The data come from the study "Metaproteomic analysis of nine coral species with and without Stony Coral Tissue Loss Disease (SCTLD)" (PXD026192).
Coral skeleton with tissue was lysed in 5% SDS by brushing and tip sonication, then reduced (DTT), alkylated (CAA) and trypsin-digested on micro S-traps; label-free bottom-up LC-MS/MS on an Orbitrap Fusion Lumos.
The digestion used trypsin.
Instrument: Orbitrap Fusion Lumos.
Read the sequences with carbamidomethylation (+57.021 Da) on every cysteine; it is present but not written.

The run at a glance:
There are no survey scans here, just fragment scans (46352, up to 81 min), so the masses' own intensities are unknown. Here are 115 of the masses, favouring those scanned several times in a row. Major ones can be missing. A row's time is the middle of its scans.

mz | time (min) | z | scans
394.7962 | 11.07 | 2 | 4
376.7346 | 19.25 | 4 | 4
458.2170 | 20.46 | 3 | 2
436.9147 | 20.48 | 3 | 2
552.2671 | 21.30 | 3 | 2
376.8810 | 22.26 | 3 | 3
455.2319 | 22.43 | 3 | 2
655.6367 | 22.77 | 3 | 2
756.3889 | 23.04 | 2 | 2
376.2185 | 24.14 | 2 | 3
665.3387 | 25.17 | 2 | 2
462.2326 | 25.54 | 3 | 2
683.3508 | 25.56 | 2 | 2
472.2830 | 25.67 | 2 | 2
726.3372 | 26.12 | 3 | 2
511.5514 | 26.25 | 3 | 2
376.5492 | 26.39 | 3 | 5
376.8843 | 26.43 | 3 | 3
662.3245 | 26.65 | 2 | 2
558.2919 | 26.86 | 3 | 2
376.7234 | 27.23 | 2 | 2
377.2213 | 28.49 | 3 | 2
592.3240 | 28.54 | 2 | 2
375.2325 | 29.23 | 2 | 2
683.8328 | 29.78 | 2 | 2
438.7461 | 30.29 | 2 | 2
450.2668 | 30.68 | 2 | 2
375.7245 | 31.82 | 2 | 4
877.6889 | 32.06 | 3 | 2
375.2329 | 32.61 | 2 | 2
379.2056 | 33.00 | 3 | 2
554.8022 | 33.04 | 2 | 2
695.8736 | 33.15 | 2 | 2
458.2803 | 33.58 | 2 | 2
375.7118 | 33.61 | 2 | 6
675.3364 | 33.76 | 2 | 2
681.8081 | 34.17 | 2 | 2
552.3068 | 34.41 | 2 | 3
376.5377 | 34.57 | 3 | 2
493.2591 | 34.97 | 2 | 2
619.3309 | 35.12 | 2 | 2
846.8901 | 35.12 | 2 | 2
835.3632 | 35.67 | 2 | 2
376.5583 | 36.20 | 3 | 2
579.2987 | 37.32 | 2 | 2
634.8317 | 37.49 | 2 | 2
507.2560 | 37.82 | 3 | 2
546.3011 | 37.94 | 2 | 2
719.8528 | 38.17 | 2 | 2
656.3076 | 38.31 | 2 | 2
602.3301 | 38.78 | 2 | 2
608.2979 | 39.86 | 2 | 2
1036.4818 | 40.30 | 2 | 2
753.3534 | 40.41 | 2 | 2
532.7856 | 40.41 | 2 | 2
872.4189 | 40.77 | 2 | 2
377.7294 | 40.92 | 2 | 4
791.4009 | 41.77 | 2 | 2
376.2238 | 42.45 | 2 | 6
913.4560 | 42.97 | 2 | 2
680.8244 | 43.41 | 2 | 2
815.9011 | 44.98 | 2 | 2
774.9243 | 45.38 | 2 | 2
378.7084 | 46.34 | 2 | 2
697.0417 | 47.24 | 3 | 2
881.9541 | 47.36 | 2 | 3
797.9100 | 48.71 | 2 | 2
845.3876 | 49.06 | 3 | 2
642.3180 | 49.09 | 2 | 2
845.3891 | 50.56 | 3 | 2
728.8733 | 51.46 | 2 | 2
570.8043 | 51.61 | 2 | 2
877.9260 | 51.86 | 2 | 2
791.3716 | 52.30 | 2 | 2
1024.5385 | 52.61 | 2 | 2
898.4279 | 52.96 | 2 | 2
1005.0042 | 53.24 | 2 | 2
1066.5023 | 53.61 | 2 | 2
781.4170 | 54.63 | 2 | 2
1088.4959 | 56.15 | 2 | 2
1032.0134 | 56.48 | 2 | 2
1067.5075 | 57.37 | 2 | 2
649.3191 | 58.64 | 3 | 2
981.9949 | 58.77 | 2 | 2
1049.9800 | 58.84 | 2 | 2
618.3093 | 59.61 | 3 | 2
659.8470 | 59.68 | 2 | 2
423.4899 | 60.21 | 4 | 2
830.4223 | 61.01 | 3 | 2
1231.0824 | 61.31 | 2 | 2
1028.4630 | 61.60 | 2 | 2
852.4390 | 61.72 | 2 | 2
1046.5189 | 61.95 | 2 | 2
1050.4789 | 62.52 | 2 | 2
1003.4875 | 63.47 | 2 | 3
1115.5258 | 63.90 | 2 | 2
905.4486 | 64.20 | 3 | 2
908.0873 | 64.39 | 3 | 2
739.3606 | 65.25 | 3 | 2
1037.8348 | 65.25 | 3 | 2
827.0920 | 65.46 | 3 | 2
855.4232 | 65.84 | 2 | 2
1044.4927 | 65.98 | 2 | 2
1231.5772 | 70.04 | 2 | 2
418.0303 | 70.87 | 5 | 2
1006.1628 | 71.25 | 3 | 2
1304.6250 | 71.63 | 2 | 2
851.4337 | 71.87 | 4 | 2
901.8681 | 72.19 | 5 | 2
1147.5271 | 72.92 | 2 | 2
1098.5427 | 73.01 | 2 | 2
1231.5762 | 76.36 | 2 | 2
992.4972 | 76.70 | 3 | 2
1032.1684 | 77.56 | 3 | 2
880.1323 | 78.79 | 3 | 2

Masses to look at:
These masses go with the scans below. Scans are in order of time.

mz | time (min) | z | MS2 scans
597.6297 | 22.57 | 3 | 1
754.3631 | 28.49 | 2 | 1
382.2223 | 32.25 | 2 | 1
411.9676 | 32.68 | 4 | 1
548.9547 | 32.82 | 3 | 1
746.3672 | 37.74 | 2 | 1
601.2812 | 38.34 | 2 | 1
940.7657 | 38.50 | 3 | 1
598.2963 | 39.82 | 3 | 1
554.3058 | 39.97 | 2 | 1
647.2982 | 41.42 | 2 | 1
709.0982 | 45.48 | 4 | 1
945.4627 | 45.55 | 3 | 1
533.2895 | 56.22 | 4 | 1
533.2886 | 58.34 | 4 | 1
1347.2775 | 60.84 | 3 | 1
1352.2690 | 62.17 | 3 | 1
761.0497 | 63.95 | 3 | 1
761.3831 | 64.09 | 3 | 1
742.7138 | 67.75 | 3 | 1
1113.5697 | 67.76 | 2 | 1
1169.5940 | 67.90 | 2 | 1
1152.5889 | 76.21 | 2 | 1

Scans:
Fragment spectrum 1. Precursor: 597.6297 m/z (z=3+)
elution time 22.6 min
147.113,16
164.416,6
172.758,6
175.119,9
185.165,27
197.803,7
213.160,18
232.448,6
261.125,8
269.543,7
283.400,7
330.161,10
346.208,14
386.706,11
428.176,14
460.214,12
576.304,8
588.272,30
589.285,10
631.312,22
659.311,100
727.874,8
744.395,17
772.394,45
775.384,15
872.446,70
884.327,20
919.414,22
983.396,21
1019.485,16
ID: RSSEQAIM[Oxidation]PSNEVAQK (near certain, 99%)
Annotation: 147.113 [y1], 261.125 [int(IM[Oxidation])], 330.161 [b6(2+)], 346.208 [y3], 386.706 [b7(2+)], 428.176 [int(PSNE)], 460.214 [b4], 588.272 [b5], 631.312 [a6], 659.311 [b6], 744.395 [a7], 772.394 [b7], 775.384 [y7], 872.446 [y8], 1019.485 [y9]

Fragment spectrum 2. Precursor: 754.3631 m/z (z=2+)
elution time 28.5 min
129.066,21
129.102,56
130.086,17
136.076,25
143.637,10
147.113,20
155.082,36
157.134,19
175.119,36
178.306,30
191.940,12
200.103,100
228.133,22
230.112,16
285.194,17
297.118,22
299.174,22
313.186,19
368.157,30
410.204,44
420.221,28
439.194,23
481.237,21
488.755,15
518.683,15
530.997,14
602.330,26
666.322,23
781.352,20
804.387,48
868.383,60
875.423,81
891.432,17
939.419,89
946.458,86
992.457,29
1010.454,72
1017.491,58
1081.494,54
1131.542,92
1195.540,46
ID: GAALNAAASDM[Oxidation]VSASR (near certain, 99%)
Annotation: 129.066 [b2], 175.119 [y1], 200.103 [b3], 228.133 [int(LN)], 230.112 [int(AAS)], 285.194 [a4], 299.174 [int(ALN)], 313.186 [b4], 410.204 [b5-17], 420.221 [y4], 481.237 [b6-17], 602.330 [y6-64], 666.322 [y6], 781.352 [y7], 804.387 [y8-64], 868.383 [y8], 875.423 [y9-64], 939.419 [y9], 946.458 [y10-64], 1010.454 [y10], 1017.491 [y11-64], 1081.494 [y11], 1131.542 [y12-64], 1195.540 [y12]

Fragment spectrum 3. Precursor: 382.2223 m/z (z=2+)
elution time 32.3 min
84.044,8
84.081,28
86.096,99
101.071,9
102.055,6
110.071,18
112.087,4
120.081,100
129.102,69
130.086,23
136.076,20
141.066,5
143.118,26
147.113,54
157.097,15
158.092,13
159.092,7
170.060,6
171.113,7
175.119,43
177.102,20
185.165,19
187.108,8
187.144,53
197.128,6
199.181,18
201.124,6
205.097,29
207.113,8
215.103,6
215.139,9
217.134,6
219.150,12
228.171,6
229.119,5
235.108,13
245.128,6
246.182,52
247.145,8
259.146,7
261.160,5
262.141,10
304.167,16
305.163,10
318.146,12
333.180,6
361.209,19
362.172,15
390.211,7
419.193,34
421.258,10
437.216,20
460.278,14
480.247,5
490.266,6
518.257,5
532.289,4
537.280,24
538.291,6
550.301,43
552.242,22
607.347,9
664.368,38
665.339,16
ID: VGFVDVK (near certain, 99%)
Annotation: 84.081 [Imm-K-17], 120.081 [Imm-F], 129.102 [a2], 130.086 [y1-17], 147.113 [y1], 157.097 [b2], 228.171 [y2-18], 246.182 [y2], 304.167 [b3], 361.209 [y3], 362.172 [int(FVD)], 419.193 [int(GFVD)], 460.278 [y4], 490.266 [a5], 518.257 [b5], 607.347 [y5], 664.368 [y6]

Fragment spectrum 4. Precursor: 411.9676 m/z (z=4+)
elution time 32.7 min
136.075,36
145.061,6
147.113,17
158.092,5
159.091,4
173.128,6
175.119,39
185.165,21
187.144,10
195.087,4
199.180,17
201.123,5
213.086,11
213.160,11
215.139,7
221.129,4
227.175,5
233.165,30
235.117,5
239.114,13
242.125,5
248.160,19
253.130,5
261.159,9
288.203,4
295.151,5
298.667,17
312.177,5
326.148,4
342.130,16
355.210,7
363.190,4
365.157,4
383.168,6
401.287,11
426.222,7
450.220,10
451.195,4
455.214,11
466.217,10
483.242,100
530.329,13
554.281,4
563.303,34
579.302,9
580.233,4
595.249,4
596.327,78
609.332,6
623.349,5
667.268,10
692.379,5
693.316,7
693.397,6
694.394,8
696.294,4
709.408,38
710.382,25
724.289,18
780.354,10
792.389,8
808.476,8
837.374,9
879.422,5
ID: GSTHPDELVLLGNHR (near certain, 99%)
Annotation: 145.061 [b2], 158.092 [y1-17], 175.119 [y1], 185.165 [int(LV-28)], 199.180 [int(LL-28)], 213.086 [int(PD)], 213.160 [int(LV)], 227.175 [int(LL)], 235.117 [int(HP)], 239.114 [int(TH)], 242.125 [y4(2+)], 295.151 [y2-17], 298.667 [y5(2+)], 312.177 [y2], 326.148 [int(STH)], 342.130 [int(PDE)], 355.210 [y6(2+)], 365.157 [b4-18], 383.168 [b4], 426.222 [y3], 451.195 [int(THPD)], 455.214 [int(PDEL)], 466.217 [y4-17], 483.242 [y4], 554.281 [int(PDELV)], 579.302 [y5-17], 595.249 [b6], 596.327 [y5], 692.379 [y6-17], 696.294 [a7], 709.408 [y6], 724.289 [b7], 808.476 [y7], 837.374 [b8]

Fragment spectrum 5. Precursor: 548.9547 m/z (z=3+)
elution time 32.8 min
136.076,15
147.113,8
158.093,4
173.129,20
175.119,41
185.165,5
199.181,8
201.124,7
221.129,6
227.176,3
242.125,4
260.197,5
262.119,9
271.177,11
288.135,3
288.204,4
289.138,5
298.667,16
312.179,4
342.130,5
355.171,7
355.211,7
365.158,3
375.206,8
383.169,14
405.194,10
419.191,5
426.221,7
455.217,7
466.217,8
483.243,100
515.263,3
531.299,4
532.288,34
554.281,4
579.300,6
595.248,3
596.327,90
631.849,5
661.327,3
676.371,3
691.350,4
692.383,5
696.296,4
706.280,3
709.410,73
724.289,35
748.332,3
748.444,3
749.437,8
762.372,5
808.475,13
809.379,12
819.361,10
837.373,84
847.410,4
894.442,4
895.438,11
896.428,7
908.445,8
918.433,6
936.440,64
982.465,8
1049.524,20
The same neutral mass as scan 4, at another charge and at about the same time. Recurring here: scan 4's y3, y4, y4(2+), y5, y5(2+), y6, y6(2+) and y7.
ID: GSTHPDELVLLGNHR (near certain, 99%)
Annotation: 158.093 [y1-17], 175.119 [y1], 199.181 [int(LL-28)], 227.176 [int(LL)], 242.125 [y4(2+)], 298.667 [y5(2+)], 312.179 [y2], 342.130 [int(PDE)], 355.171 [a4], 355.211 [y6(2+)], 365.158 [b4-18], 383.169 [b4], 419.191 [b8(2+)], 426.221 [y3], 455.217 [int(PDEL)], 466.217 [y4-17], 483.243 [y4], 554.281 [int(PDELV)], 579.300 [y5-17], 595.248 [b6], 596.327 [y5], 631.849 [y11(2+)], 692.383 [y6-17], 696.296 [a7], 706.280 [b7-18], 709.410 [y6], 724.289 [b7], 808.475 [y7], 809.379 [a8], 819.361 [b8-18], 837.373 [b8], 908.445 [a9], 918.433 [b9-18], 936.440 [b9], 1049.524 [b10]

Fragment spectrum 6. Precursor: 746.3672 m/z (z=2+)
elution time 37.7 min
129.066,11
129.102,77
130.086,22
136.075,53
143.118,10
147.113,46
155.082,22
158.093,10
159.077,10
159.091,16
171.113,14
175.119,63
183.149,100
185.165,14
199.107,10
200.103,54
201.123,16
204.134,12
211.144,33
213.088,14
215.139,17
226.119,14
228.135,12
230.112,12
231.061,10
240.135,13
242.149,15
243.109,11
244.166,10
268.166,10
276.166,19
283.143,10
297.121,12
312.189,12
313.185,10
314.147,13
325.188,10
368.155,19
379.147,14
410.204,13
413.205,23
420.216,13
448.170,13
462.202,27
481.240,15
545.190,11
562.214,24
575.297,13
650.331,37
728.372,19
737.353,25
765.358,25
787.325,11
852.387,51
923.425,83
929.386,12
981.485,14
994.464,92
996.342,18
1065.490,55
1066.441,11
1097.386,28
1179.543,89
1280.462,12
Against scan 2, this peptide measures about 15.99 Da lighter. Recurring here: that scan's b2, b3, b4, y1 and y4. Moved by the same mass: scan 2's y6 to 650.331, y7 to 765.358, y8 to 852.387, y9 to 923.425, y10 to 994.464.
ID: GAALNAAASDMVSASR (near certain, 99%)
Annotation: 129.066 [b2], 158.093 [y1-17], 159.077 [int(AS)], 175.119 [y1], 200.103 [b3], 228.135 [int(LN)], 230.112 [int(AAS)], 313.185 [b4], 410.204 [b5-17], 420.216 [y4], 481.240 [b6-17], 650.331 [y6], 737.353 [prec-18(2+)], 765.358 [y7], 852.387 [y8], 923.425 [y9], 994.464 [y10], 1065.490 [y11], 1179.543 [y12]

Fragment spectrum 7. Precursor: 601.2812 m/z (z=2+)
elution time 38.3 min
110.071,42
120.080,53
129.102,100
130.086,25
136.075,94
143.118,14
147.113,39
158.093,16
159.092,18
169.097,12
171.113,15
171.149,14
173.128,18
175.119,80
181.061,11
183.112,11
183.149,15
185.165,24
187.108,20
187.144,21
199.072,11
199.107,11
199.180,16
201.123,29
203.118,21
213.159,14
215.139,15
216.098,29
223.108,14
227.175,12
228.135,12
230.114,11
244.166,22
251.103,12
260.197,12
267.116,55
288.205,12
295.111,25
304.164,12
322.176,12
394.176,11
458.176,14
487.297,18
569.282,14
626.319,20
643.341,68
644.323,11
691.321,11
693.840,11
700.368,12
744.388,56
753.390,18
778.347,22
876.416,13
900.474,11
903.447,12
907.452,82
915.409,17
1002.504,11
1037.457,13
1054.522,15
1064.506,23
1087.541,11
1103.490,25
ID: MYYTPEIER (very likely, 95%)
Annotation: 136.075 [Imm-Y], 158.093 [y1-17], 175.119 [y1], 267.116 [a2], 295.111 [b2], 304.164 [y2], 322.176 [y5(2+)], 458.176 [b3], 626.319 [y5-17], 643.341 [y5], 744.388 [y6], 907.452 [y7]

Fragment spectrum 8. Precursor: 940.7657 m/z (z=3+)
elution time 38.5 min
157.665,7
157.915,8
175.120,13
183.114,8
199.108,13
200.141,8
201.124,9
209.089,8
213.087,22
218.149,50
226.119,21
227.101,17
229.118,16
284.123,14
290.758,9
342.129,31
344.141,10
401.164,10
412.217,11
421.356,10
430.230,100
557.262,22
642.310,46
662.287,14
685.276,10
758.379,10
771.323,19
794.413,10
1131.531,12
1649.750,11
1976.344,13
ID: not identified

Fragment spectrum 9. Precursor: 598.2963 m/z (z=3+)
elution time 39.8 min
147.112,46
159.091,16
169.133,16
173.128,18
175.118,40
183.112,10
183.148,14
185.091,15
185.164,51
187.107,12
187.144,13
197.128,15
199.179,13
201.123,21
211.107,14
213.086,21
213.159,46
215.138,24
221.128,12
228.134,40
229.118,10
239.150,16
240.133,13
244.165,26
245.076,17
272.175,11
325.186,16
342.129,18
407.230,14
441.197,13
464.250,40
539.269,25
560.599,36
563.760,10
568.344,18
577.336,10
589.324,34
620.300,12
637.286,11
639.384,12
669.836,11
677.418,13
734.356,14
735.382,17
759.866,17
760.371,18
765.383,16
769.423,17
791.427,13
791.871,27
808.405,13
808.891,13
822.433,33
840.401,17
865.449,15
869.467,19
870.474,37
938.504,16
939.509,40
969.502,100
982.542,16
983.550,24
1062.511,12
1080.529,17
ID: IPDEVIDM[Oxidation]VKDEM[Oxidation]VK (very likely, 90%)
Annotation: 147.112 [y1], 183.148 [a2], 560.599 [y14(3+)], 563.760 [y9(2+)], 620.300 [y10(2+)], 637.286 [y5], 669.836 [y11(2+)], 734.356 [y12(2+)], 759.866 [y13-64(2+)], 760.371 [y13-64(2+) 13C], 765.383 [y6], 791.871 [y13(2+)], 840.401 [y14(2+)], 1062.511 [y9-64]

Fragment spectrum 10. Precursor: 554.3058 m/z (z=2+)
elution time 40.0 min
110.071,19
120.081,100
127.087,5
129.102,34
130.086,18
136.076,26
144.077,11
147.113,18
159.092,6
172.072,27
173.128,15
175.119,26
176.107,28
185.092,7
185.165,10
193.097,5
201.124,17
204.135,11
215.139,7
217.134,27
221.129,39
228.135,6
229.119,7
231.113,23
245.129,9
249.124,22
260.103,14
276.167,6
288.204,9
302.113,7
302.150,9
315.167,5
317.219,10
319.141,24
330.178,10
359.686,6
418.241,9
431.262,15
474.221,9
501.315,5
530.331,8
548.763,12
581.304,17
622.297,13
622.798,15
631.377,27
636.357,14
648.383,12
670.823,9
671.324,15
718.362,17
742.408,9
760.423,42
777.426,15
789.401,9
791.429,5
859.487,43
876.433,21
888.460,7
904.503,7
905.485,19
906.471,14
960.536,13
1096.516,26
ID: FTVETVNIGK (near certain, 99%)
Annotation: 120.081 [Imm-F], 129.102 [y1-18], 130.086 [y1-17], 147.113 [y1], 204.135 [y2], 221.129 [a2], 231.113 [b2-18], 249.124 [b2], 315.167 [int(TVN)], 317.219 [y3], 330.178 [b3-18], 431.262 [y4], 530.331 [y5], 631.377 [y6], 742.408 [y7-18], 760.423 [y7], 859.487 [y8], 960.536 [y9]

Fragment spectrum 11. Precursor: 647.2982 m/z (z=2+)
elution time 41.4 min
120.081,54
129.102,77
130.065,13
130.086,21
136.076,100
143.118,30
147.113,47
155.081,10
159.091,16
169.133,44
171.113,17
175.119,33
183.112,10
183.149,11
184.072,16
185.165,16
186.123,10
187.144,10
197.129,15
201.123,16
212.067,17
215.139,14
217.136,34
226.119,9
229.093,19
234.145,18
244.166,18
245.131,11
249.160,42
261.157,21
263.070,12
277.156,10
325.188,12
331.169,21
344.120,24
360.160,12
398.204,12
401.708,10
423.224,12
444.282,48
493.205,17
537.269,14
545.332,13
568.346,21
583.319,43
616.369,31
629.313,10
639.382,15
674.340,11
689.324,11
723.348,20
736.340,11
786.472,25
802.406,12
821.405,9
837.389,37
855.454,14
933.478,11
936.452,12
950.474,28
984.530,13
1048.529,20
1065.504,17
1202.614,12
ID: NNDINWNFEK (near certain, 99%)
Annotation: 120.081 [Imm-F], 129.102 [y1-18], 130.086 [y1-17], 147.113 [y1], 159.091 [Imm-W], 212.067 [b2-17], 229.093 [b2], 344.120 [b3], 423.224 [y3], 537.269 [y4], 723.348 [y5], 837.389 [y6], 950.474 [y7], 1065.504 [y8]

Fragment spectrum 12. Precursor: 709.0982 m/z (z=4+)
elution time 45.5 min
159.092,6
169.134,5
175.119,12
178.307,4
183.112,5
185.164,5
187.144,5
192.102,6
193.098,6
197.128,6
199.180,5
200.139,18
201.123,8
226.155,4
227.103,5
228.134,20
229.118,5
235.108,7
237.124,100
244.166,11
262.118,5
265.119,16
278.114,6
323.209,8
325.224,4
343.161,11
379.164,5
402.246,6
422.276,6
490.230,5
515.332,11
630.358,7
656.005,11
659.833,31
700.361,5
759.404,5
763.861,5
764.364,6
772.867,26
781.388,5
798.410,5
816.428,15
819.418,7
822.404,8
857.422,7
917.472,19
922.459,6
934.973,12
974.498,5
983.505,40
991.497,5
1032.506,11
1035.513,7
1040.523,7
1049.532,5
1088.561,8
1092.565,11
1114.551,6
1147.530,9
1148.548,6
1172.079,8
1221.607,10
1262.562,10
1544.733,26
ID: TYNLDFNPPKVPGKDDDTGEDLVQR (near certain, 99%)
Annotation: 169.134 [int(VP-28)], 175.119 [y1], 197.128 [int(VP)], 200.139 [int(NL-28)], 201.123 [int(LD-28)], 226.155 [int(PK)], 228.134 [int(NL)], 229.118 [int(LD)], 237.124 [a2], 262.118 [int(FN)], 265.119 [b2], 278.114 [int(YN)], 323.209 [int(PPK)], 325.224 [int(PKV)], 343.161 [int(NLD)], 379.164 [b3], 402.246 [y3], 422.276 [int(PPKV)], 490.230 [int(NLDF)], 515.332 [y4], 630.358 [y5], 656.005 [y18(3+)], 759.404 [y6], 763.861 [y14-18(2+)], 764.364 [y14-17(2+)], 772.867 [y14(2+)], 781.388 [y21(3+)], 798.410 [y7-18], 816.428 [y7], 822.404 [y15(2+)], 917.472 [y8], 934.973 [y17(2+)], 974.498 [y18-18(2+)], 983.505 [y18(2+)], 1032.506 [y9], 1040.523 [y19(2+)], 1147.530 [y10], 1262.562 [y11], 1544.733 [y14]

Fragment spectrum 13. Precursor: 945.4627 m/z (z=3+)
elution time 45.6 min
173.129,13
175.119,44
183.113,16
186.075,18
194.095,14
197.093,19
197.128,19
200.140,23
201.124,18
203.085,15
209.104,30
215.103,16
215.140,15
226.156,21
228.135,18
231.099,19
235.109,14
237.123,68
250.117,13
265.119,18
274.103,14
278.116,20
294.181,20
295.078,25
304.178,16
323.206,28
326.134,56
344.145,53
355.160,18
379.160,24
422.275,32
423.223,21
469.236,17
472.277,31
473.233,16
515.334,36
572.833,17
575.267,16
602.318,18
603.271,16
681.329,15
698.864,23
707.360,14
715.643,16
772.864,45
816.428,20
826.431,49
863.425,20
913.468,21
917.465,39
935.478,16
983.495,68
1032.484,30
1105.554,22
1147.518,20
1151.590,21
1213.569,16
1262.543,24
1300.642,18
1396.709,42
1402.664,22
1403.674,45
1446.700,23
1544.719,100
ID: TYNLDFNPPKVPGKDDDTGEDLVQR with an M+1 precursor (very likely, 90%)
Annotation: 175.119 [y1], 237.123 [a2], 265.119 [b2], 274.103 [int(DTG)], 323.206 [int(PPK)], 379.160 [b3], 422.275 [int(PPKV)], 515.334 [y4], 772.864 [y14(2+)], 816.428 [y7], 917.465 [y8], 983.495 [y18(2+)], 1032.484 [y9], 1105.554 [y20-17(2+)], 1147.518 [y10], 1262.543 [y11], 1544.719 [y14]

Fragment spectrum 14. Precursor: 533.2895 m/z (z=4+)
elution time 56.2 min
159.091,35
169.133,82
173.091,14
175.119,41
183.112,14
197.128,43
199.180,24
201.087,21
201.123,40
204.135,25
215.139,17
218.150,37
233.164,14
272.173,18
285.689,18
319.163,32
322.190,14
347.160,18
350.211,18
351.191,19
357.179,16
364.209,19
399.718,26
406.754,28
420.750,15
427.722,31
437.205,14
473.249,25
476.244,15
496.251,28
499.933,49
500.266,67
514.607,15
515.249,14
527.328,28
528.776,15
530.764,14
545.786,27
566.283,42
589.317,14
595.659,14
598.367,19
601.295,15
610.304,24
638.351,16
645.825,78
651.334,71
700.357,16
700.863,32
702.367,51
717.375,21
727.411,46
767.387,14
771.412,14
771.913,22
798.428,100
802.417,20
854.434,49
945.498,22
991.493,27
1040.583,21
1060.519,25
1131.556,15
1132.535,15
ID: no reliable match

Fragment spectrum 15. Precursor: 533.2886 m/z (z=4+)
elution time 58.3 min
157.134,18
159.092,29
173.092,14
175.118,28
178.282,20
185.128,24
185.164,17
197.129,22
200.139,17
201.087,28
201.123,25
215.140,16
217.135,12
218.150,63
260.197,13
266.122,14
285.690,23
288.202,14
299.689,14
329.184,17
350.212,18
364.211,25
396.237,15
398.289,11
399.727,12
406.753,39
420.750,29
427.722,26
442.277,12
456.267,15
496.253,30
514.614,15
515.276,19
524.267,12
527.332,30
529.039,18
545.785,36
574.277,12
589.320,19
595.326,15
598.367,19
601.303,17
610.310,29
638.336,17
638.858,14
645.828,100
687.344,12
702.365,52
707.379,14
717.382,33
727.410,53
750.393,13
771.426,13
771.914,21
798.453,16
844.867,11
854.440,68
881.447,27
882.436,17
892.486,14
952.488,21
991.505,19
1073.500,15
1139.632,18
ID: unassigned

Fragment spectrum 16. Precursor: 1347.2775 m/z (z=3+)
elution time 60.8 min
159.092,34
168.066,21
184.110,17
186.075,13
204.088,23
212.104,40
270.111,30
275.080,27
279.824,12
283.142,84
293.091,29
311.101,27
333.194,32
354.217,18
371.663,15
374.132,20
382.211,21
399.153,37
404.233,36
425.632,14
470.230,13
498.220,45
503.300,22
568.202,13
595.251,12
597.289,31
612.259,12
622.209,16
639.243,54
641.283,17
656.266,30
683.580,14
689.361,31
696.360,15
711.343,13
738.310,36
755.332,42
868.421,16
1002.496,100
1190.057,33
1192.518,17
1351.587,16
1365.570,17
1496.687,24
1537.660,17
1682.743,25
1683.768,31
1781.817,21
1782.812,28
ID: NGSDPNAVINNGMDFEPGDEVVVWNENHPTNGDVAWK with an M+2 precursor (toss-up, 45%) / NGSDPNAVINNGMDFEPGDEVVVWNENHPTN[Deamidated]GDVAWK with an M+1 precursor (long shot, 5%) / NGSDPNAVINN[Deamidated]GMDFEPGDEVVVWNENHPTNGDVAWK with an M+1 precursor (long shot, 5%) / something unlisted (toss-up, 45%)
Annotation (best match): 159.092 [Imm-W], 270.111 [int(PGD)], 283.142 [int(PNA)], 333.194 [y2], 374.132 [b4], 382.211 [int(PNAV)], 399.153 [int(EPGD)], 404.233 [y3], 498.220 [int(PGDEV)], 503.300 [y4], 568.202 [b6-17], 597.289 [int(PGDEVV)], 639.243 [b7-17], 656.266 [b7], 738.310 [b8-17], 755.332 [b8], 868.421 [b9]

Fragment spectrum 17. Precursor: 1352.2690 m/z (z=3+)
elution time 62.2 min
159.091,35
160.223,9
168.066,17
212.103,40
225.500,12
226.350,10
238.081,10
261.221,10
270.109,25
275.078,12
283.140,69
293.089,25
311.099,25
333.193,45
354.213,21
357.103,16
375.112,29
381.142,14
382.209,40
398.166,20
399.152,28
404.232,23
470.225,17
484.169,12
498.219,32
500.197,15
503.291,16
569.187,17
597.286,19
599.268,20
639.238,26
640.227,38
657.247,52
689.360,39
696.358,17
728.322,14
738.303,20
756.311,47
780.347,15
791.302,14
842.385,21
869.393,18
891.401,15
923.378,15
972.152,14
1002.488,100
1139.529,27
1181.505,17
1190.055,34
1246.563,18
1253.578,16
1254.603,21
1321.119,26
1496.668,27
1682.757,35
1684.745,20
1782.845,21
ID: N[Deamidated]GSDPNAVINNGMDFEP[Oxidation]GDEVVVWNENHPTNGDVAWK (long shot, 20%) / N[Deamidated]GSDPNAVINNGM[Oxidation]DFEPGDEVVVWNENHPTNGDVAWK (long shot, 20%) / N[Deamidated]GSDPNAVINNGMDFEPGDEVVVWNENH[Oxidation]PTNGDVAWK (long shot, 10%) / something unlisted (toss-up, 50%)
Annotation (best match): 159.091 [Imm-W], 283.140 [int(PNA)], 333.193 [y2], 357.103 [b4-18], 375.112 [b4], 382.209 [int(PNAV)], 398.166 [int(DPNA)], 404.232 [y3], 503.291 [y4], 569.187 [b6-17], 639.238 [b7-18], 640.227 [b7-17], 657.247 [b7], 728.322 [a8], 738.303 [b8-18], 756.311 [b8], 869.393 [b9], 1190.055 [y21(2+)]

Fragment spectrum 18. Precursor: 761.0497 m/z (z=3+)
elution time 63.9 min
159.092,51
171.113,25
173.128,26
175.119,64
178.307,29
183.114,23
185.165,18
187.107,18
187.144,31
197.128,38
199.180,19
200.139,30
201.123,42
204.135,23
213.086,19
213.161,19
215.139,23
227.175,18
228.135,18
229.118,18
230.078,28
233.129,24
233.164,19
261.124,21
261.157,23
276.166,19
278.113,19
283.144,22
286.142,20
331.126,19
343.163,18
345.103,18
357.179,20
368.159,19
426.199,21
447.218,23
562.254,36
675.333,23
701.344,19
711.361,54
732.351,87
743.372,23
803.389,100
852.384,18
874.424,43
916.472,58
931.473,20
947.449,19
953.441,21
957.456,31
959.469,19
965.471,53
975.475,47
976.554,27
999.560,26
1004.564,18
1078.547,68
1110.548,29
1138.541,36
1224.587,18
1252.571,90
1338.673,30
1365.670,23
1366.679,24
ID: RFFPYYTYNILAGLDNEGK (near certain, 99%)
Annotation: 187.107 [y2-17], 204.135 [y2], 286.142 [int(GLD)], 343.163 [int(LDN)], 357.179 [int(AGLD)], 447.218 [y4], 562.254 [y5], 675.333 [y6], 711.361 [b5], 732.351 [y7], 803.389 [y8], 874.424 [b6], 916.472 [y9], 957.456 [b7-18], 975.475 [b7], 1138.541 [b8], 1224.587 [a9], 1252.571 [b9], 1365.670 [b10], 1366.679 [b10 13C]

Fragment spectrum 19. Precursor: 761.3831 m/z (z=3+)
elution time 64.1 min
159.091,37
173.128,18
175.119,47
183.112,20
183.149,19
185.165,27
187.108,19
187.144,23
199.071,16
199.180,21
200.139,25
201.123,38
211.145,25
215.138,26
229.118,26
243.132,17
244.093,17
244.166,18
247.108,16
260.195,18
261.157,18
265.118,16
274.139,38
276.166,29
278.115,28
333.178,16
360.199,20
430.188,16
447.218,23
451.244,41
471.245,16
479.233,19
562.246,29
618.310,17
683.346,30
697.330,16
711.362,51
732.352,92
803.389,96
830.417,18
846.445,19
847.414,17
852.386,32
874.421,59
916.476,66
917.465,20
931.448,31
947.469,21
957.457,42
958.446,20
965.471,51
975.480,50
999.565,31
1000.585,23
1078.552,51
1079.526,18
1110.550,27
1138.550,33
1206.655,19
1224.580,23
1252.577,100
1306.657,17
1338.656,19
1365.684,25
ID: RFFPYYTYNILAGLDNEGK with an M+1 precursor (near certain, 99%)
Annotation: 187.108 [y2-17], 201.123 [int(LD-28)], 229.118 [int(LD)], 244.093 [int(NE)], 247.108 [int(YT-18)], 265.118 [int(YT)], 278.115 [int(YN)], 333.178 [y3], 430.188 [y4-17], 447.218 [y4], 451.244 [b3], 479.233 [b7-18(2+)], 562.246 [y5], 683.346 [b10(2+)], 711.362 [b5], 732.352 [y7], 803.389 [y8], 874.421 [b6], 916.476 [y9], 957.457 [b7-18], 958.446 [b7-17], 975.480 [b7], 1138.550 [b8], 1224.580 [a9], 1252.577 [b9], 1306.657 [y12], 1365.684 [b10]

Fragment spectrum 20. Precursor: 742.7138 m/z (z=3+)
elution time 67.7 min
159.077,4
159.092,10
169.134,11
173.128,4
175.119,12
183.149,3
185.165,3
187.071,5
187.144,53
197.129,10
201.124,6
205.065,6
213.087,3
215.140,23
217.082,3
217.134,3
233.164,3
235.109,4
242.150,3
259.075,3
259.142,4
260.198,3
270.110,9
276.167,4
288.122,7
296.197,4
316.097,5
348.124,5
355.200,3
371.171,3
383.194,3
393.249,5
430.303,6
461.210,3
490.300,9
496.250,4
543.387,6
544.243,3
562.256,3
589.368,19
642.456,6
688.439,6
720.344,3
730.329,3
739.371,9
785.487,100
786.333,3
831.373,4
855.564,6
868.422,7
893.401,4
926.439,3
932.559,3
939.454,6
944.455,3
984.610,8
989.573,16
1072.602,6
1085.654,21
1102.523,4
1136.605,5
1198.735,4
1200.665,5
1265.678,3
ID: TIMDTWTLQM[Oxidation]GFPVVTITR (near certain, 99%)
Annotation: 159.092 [Imm-W], 173.128 [int(VT-28)], 175.119 [y1], 187.144 [a2], 197.129 [b2-18], 201.124 [int(VT)], 205.065 [int(M[Oxidation]G)], 215.140 [b2], 217.082 [int(DT)], 242.150 [int(LQ)], 259.142 [y2-17], 276.167 [y2], 296.197 [int(PVV)], 348.124 [int(MDT)], 393.249 [y7(2+)], 461.210 [b4], 490.300 [y4], 544.243 [b5-18], 562.256 [b5], 589.368 [y5], 688.439 [y6], 730.329 [b6-18], 785.487 [y7], 831.373 [b7-18], 932.559 [y8], 944.455 [b8-18], 989.573 [y9], 1136.605 [y10]

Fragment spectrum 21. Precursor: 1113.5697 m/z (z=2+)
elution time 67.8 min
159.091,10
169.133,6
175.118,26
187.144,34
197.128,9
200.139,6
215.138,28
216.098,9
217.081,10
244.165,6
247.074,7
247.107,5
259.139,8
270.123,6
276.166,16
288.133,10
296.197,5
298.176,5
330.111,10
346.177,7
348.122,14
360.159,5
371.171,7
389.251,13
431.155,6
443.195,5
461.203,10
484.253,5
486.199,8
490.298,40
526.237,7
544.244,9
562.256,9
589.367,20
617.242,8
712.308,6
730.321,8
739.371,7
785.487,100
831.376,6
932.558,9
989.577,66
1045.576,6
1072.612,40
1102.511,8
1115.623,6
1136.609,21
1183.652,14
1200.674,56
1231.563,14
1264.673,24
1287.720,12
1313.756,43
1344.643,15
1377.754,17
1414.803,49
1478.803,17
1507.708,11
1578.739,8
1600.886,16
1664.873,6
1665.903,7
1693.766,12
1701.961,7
The same neutral mass as scan 20, in a different charge state and at about the same time. Shared peaks include that scan's y1, y2, y4, y5, y7, y8, y9 and y10.
ID: TIMDTWTLQM[Oxidation]GFPVVTITR (near certain, 99%)
Annotation: 159.091 [Imm-W], 175.118 [y1], 187.144 [a2], 197.128 [b2-18], 215.138 [b2], 217.081 [int(DT)], 247.074 [int(MD)], 259.139 [y2-17], 270.123 [int(TW-18)], 276.166 [y2], 288.133 [int(TW)], 296.197 [int(PVV)], 330.111 [int(MDT-18)], 346.177 [b3], 348.122 [int(MDT)], 360.159 [int(IMD)], 389.251 [y3], 443.195 [b4-18], 461.203 [b4], 490.298 [y4], 544.244 [b5-18], 562.256 [b5], 589.367 [y5], 730.321 [b6-18], 785.487 [y7], 831.376 [b7-18], 932.558 [y8], 989.577 [y9], 1072.612 [y10-64], 1136.609 [y10], 1200.674 [y11-64], 1264.673 [y11], 1313.756 [y12-64], 1377.754 [y12], 1414.803 [y13-64], 1478.803 [y13], 1600.886 [y14-64], 1664.873 [y14]

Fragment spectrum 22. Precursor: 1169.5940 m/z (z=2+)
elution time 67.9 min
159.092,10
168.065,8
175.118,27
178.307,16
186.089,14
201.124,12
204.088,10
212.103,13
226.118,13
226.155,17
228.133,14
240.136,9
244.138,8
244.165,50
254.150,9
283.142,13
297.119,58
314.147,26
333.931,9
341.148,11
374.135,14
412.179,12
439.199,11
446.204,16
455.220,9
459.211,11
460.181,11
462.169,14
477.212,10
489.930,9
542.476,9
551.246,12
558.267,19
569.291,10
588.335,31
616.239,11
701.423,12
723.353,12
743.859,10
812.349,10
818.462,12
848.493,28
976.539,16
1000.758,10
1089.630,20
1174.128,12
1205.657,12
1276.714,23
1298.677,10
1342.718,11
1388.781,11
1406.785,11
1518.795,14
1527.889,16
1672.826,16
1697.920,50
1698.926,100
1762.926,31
ID: QGQYVPM[Oxidation]EIAEQ[Deamidated]VAVIYAGVR (very likely, 85%) / something unlisted (long shot, 15%)
Annotation: 175.118 [y1], 186.089 [b2], 228.133 [int(AGV)], 297.119 [b3-17], 314.147 [b3], 460.181 [b4-17], 477.212 [b4], 558.267 [b5-18], 848.493 [y8], 1205.657 [y11], 1276.714 [y12], 1518.795 [y14], 1762.926 [y16]

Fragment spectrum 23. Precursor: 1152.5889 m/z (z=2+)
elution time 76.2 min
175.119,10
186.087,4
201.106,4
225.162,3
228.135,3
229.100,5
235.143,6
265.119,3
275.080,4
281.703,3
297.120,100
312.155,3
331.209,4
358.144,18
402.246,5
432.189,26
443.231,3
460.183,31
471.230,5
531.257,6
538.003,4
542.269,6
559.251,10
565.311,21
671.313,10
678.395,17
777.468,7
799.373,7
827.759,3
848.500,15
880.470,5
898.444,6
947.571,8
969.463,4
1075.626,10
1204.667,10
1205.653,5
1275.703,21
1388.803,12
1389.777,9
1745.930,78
ID: [Gln->pyro-Glu]-QGQYVPMEIAEQVAVIYAGVR (near certain, 99%)
Annotation: 175.119 [y1], 186.087 [int(GQ)], 201.106 [int(PM-28)], 228.135 [int(QV)], 229.100 [int(PM)], 297.120 [b3], 331.209 [y3], 358.144 [int(PME)], 402.246 [y4], 432.189 [a4], 460.183 [b4], 471.230 [int(PMEI)], 531.257 [a5], 559.251 [b5], 565.311 [y5], 678.395 [y6], 777.468 [y7], 848.500 [y8], 947.571 [y9], 1075.626 [y10], 1204.667 [y11], 1275.703 [y12], 1388.803 [y13], 1745.930 [y16]

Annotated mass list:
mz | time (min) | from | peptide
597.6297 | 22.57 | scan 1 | RSSEQAIM[Oxidation]PSNEVAQK
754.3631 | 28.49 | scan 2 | GAALNAAASDM[Oxidation]VSASR
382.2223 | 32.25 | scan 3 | VGFVDVK
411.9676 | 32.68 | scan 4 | GSTHPDELVLLGNHR
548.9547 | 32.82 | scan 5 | GSTHPDELVLLGNHR
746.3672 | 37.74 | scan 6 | GAALNAAASDMVSASR
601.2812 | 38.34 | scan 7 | MYYTPEIER
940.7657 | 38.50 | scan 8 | unknown
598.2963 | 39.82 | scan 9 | IPDEVIDM[Oxidation]VKDEM[Oxidation]VK
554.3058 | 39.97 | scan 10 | FTVETVNIGK
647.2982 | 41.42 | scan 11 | NNDINWNFEK
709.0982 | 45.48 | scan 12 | TYNLDFNPPKVPGKDDDTGEDLVQR
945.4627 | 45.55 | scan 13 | TYNLDFNPPKVPGKDDDTGEDLVQR with an M+1 precursor
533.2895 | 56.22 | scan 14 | unknown
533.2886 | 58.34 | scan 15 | unknown
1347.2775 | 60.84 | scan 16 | NGSDPNAVINNGMDFEPGDEVVVWNENHPTNGDVAWK with an M+2 precursor (only a guess)
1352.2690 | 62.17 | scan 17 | N[Deamidated]GSDPNAVINNGMDFEP[Oxidation]GDEVVVWNENHPTNGDVAWK (only a guess)
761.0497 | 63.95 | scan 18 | RFFPYYTYNILAGLDNEGK
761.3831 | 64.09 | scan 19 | RFFPYYTYNILAGLDNEGK with an M+1 precursor
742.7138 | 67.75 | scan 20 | TIMDTWTLQM[Oxidation]GFPVVTITR
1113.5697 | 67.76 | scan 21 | TIMDTWTLQM[Oxidation]GFPVVTITR
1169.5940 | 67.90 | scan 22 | QGQYVPM[Oxidation]EIAEQ[Deamidated]VAVIYAGVR
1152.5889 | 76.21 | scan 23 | [Gln->pyro-Glu]-QGQYVPMEIAEQVAVIYAGVR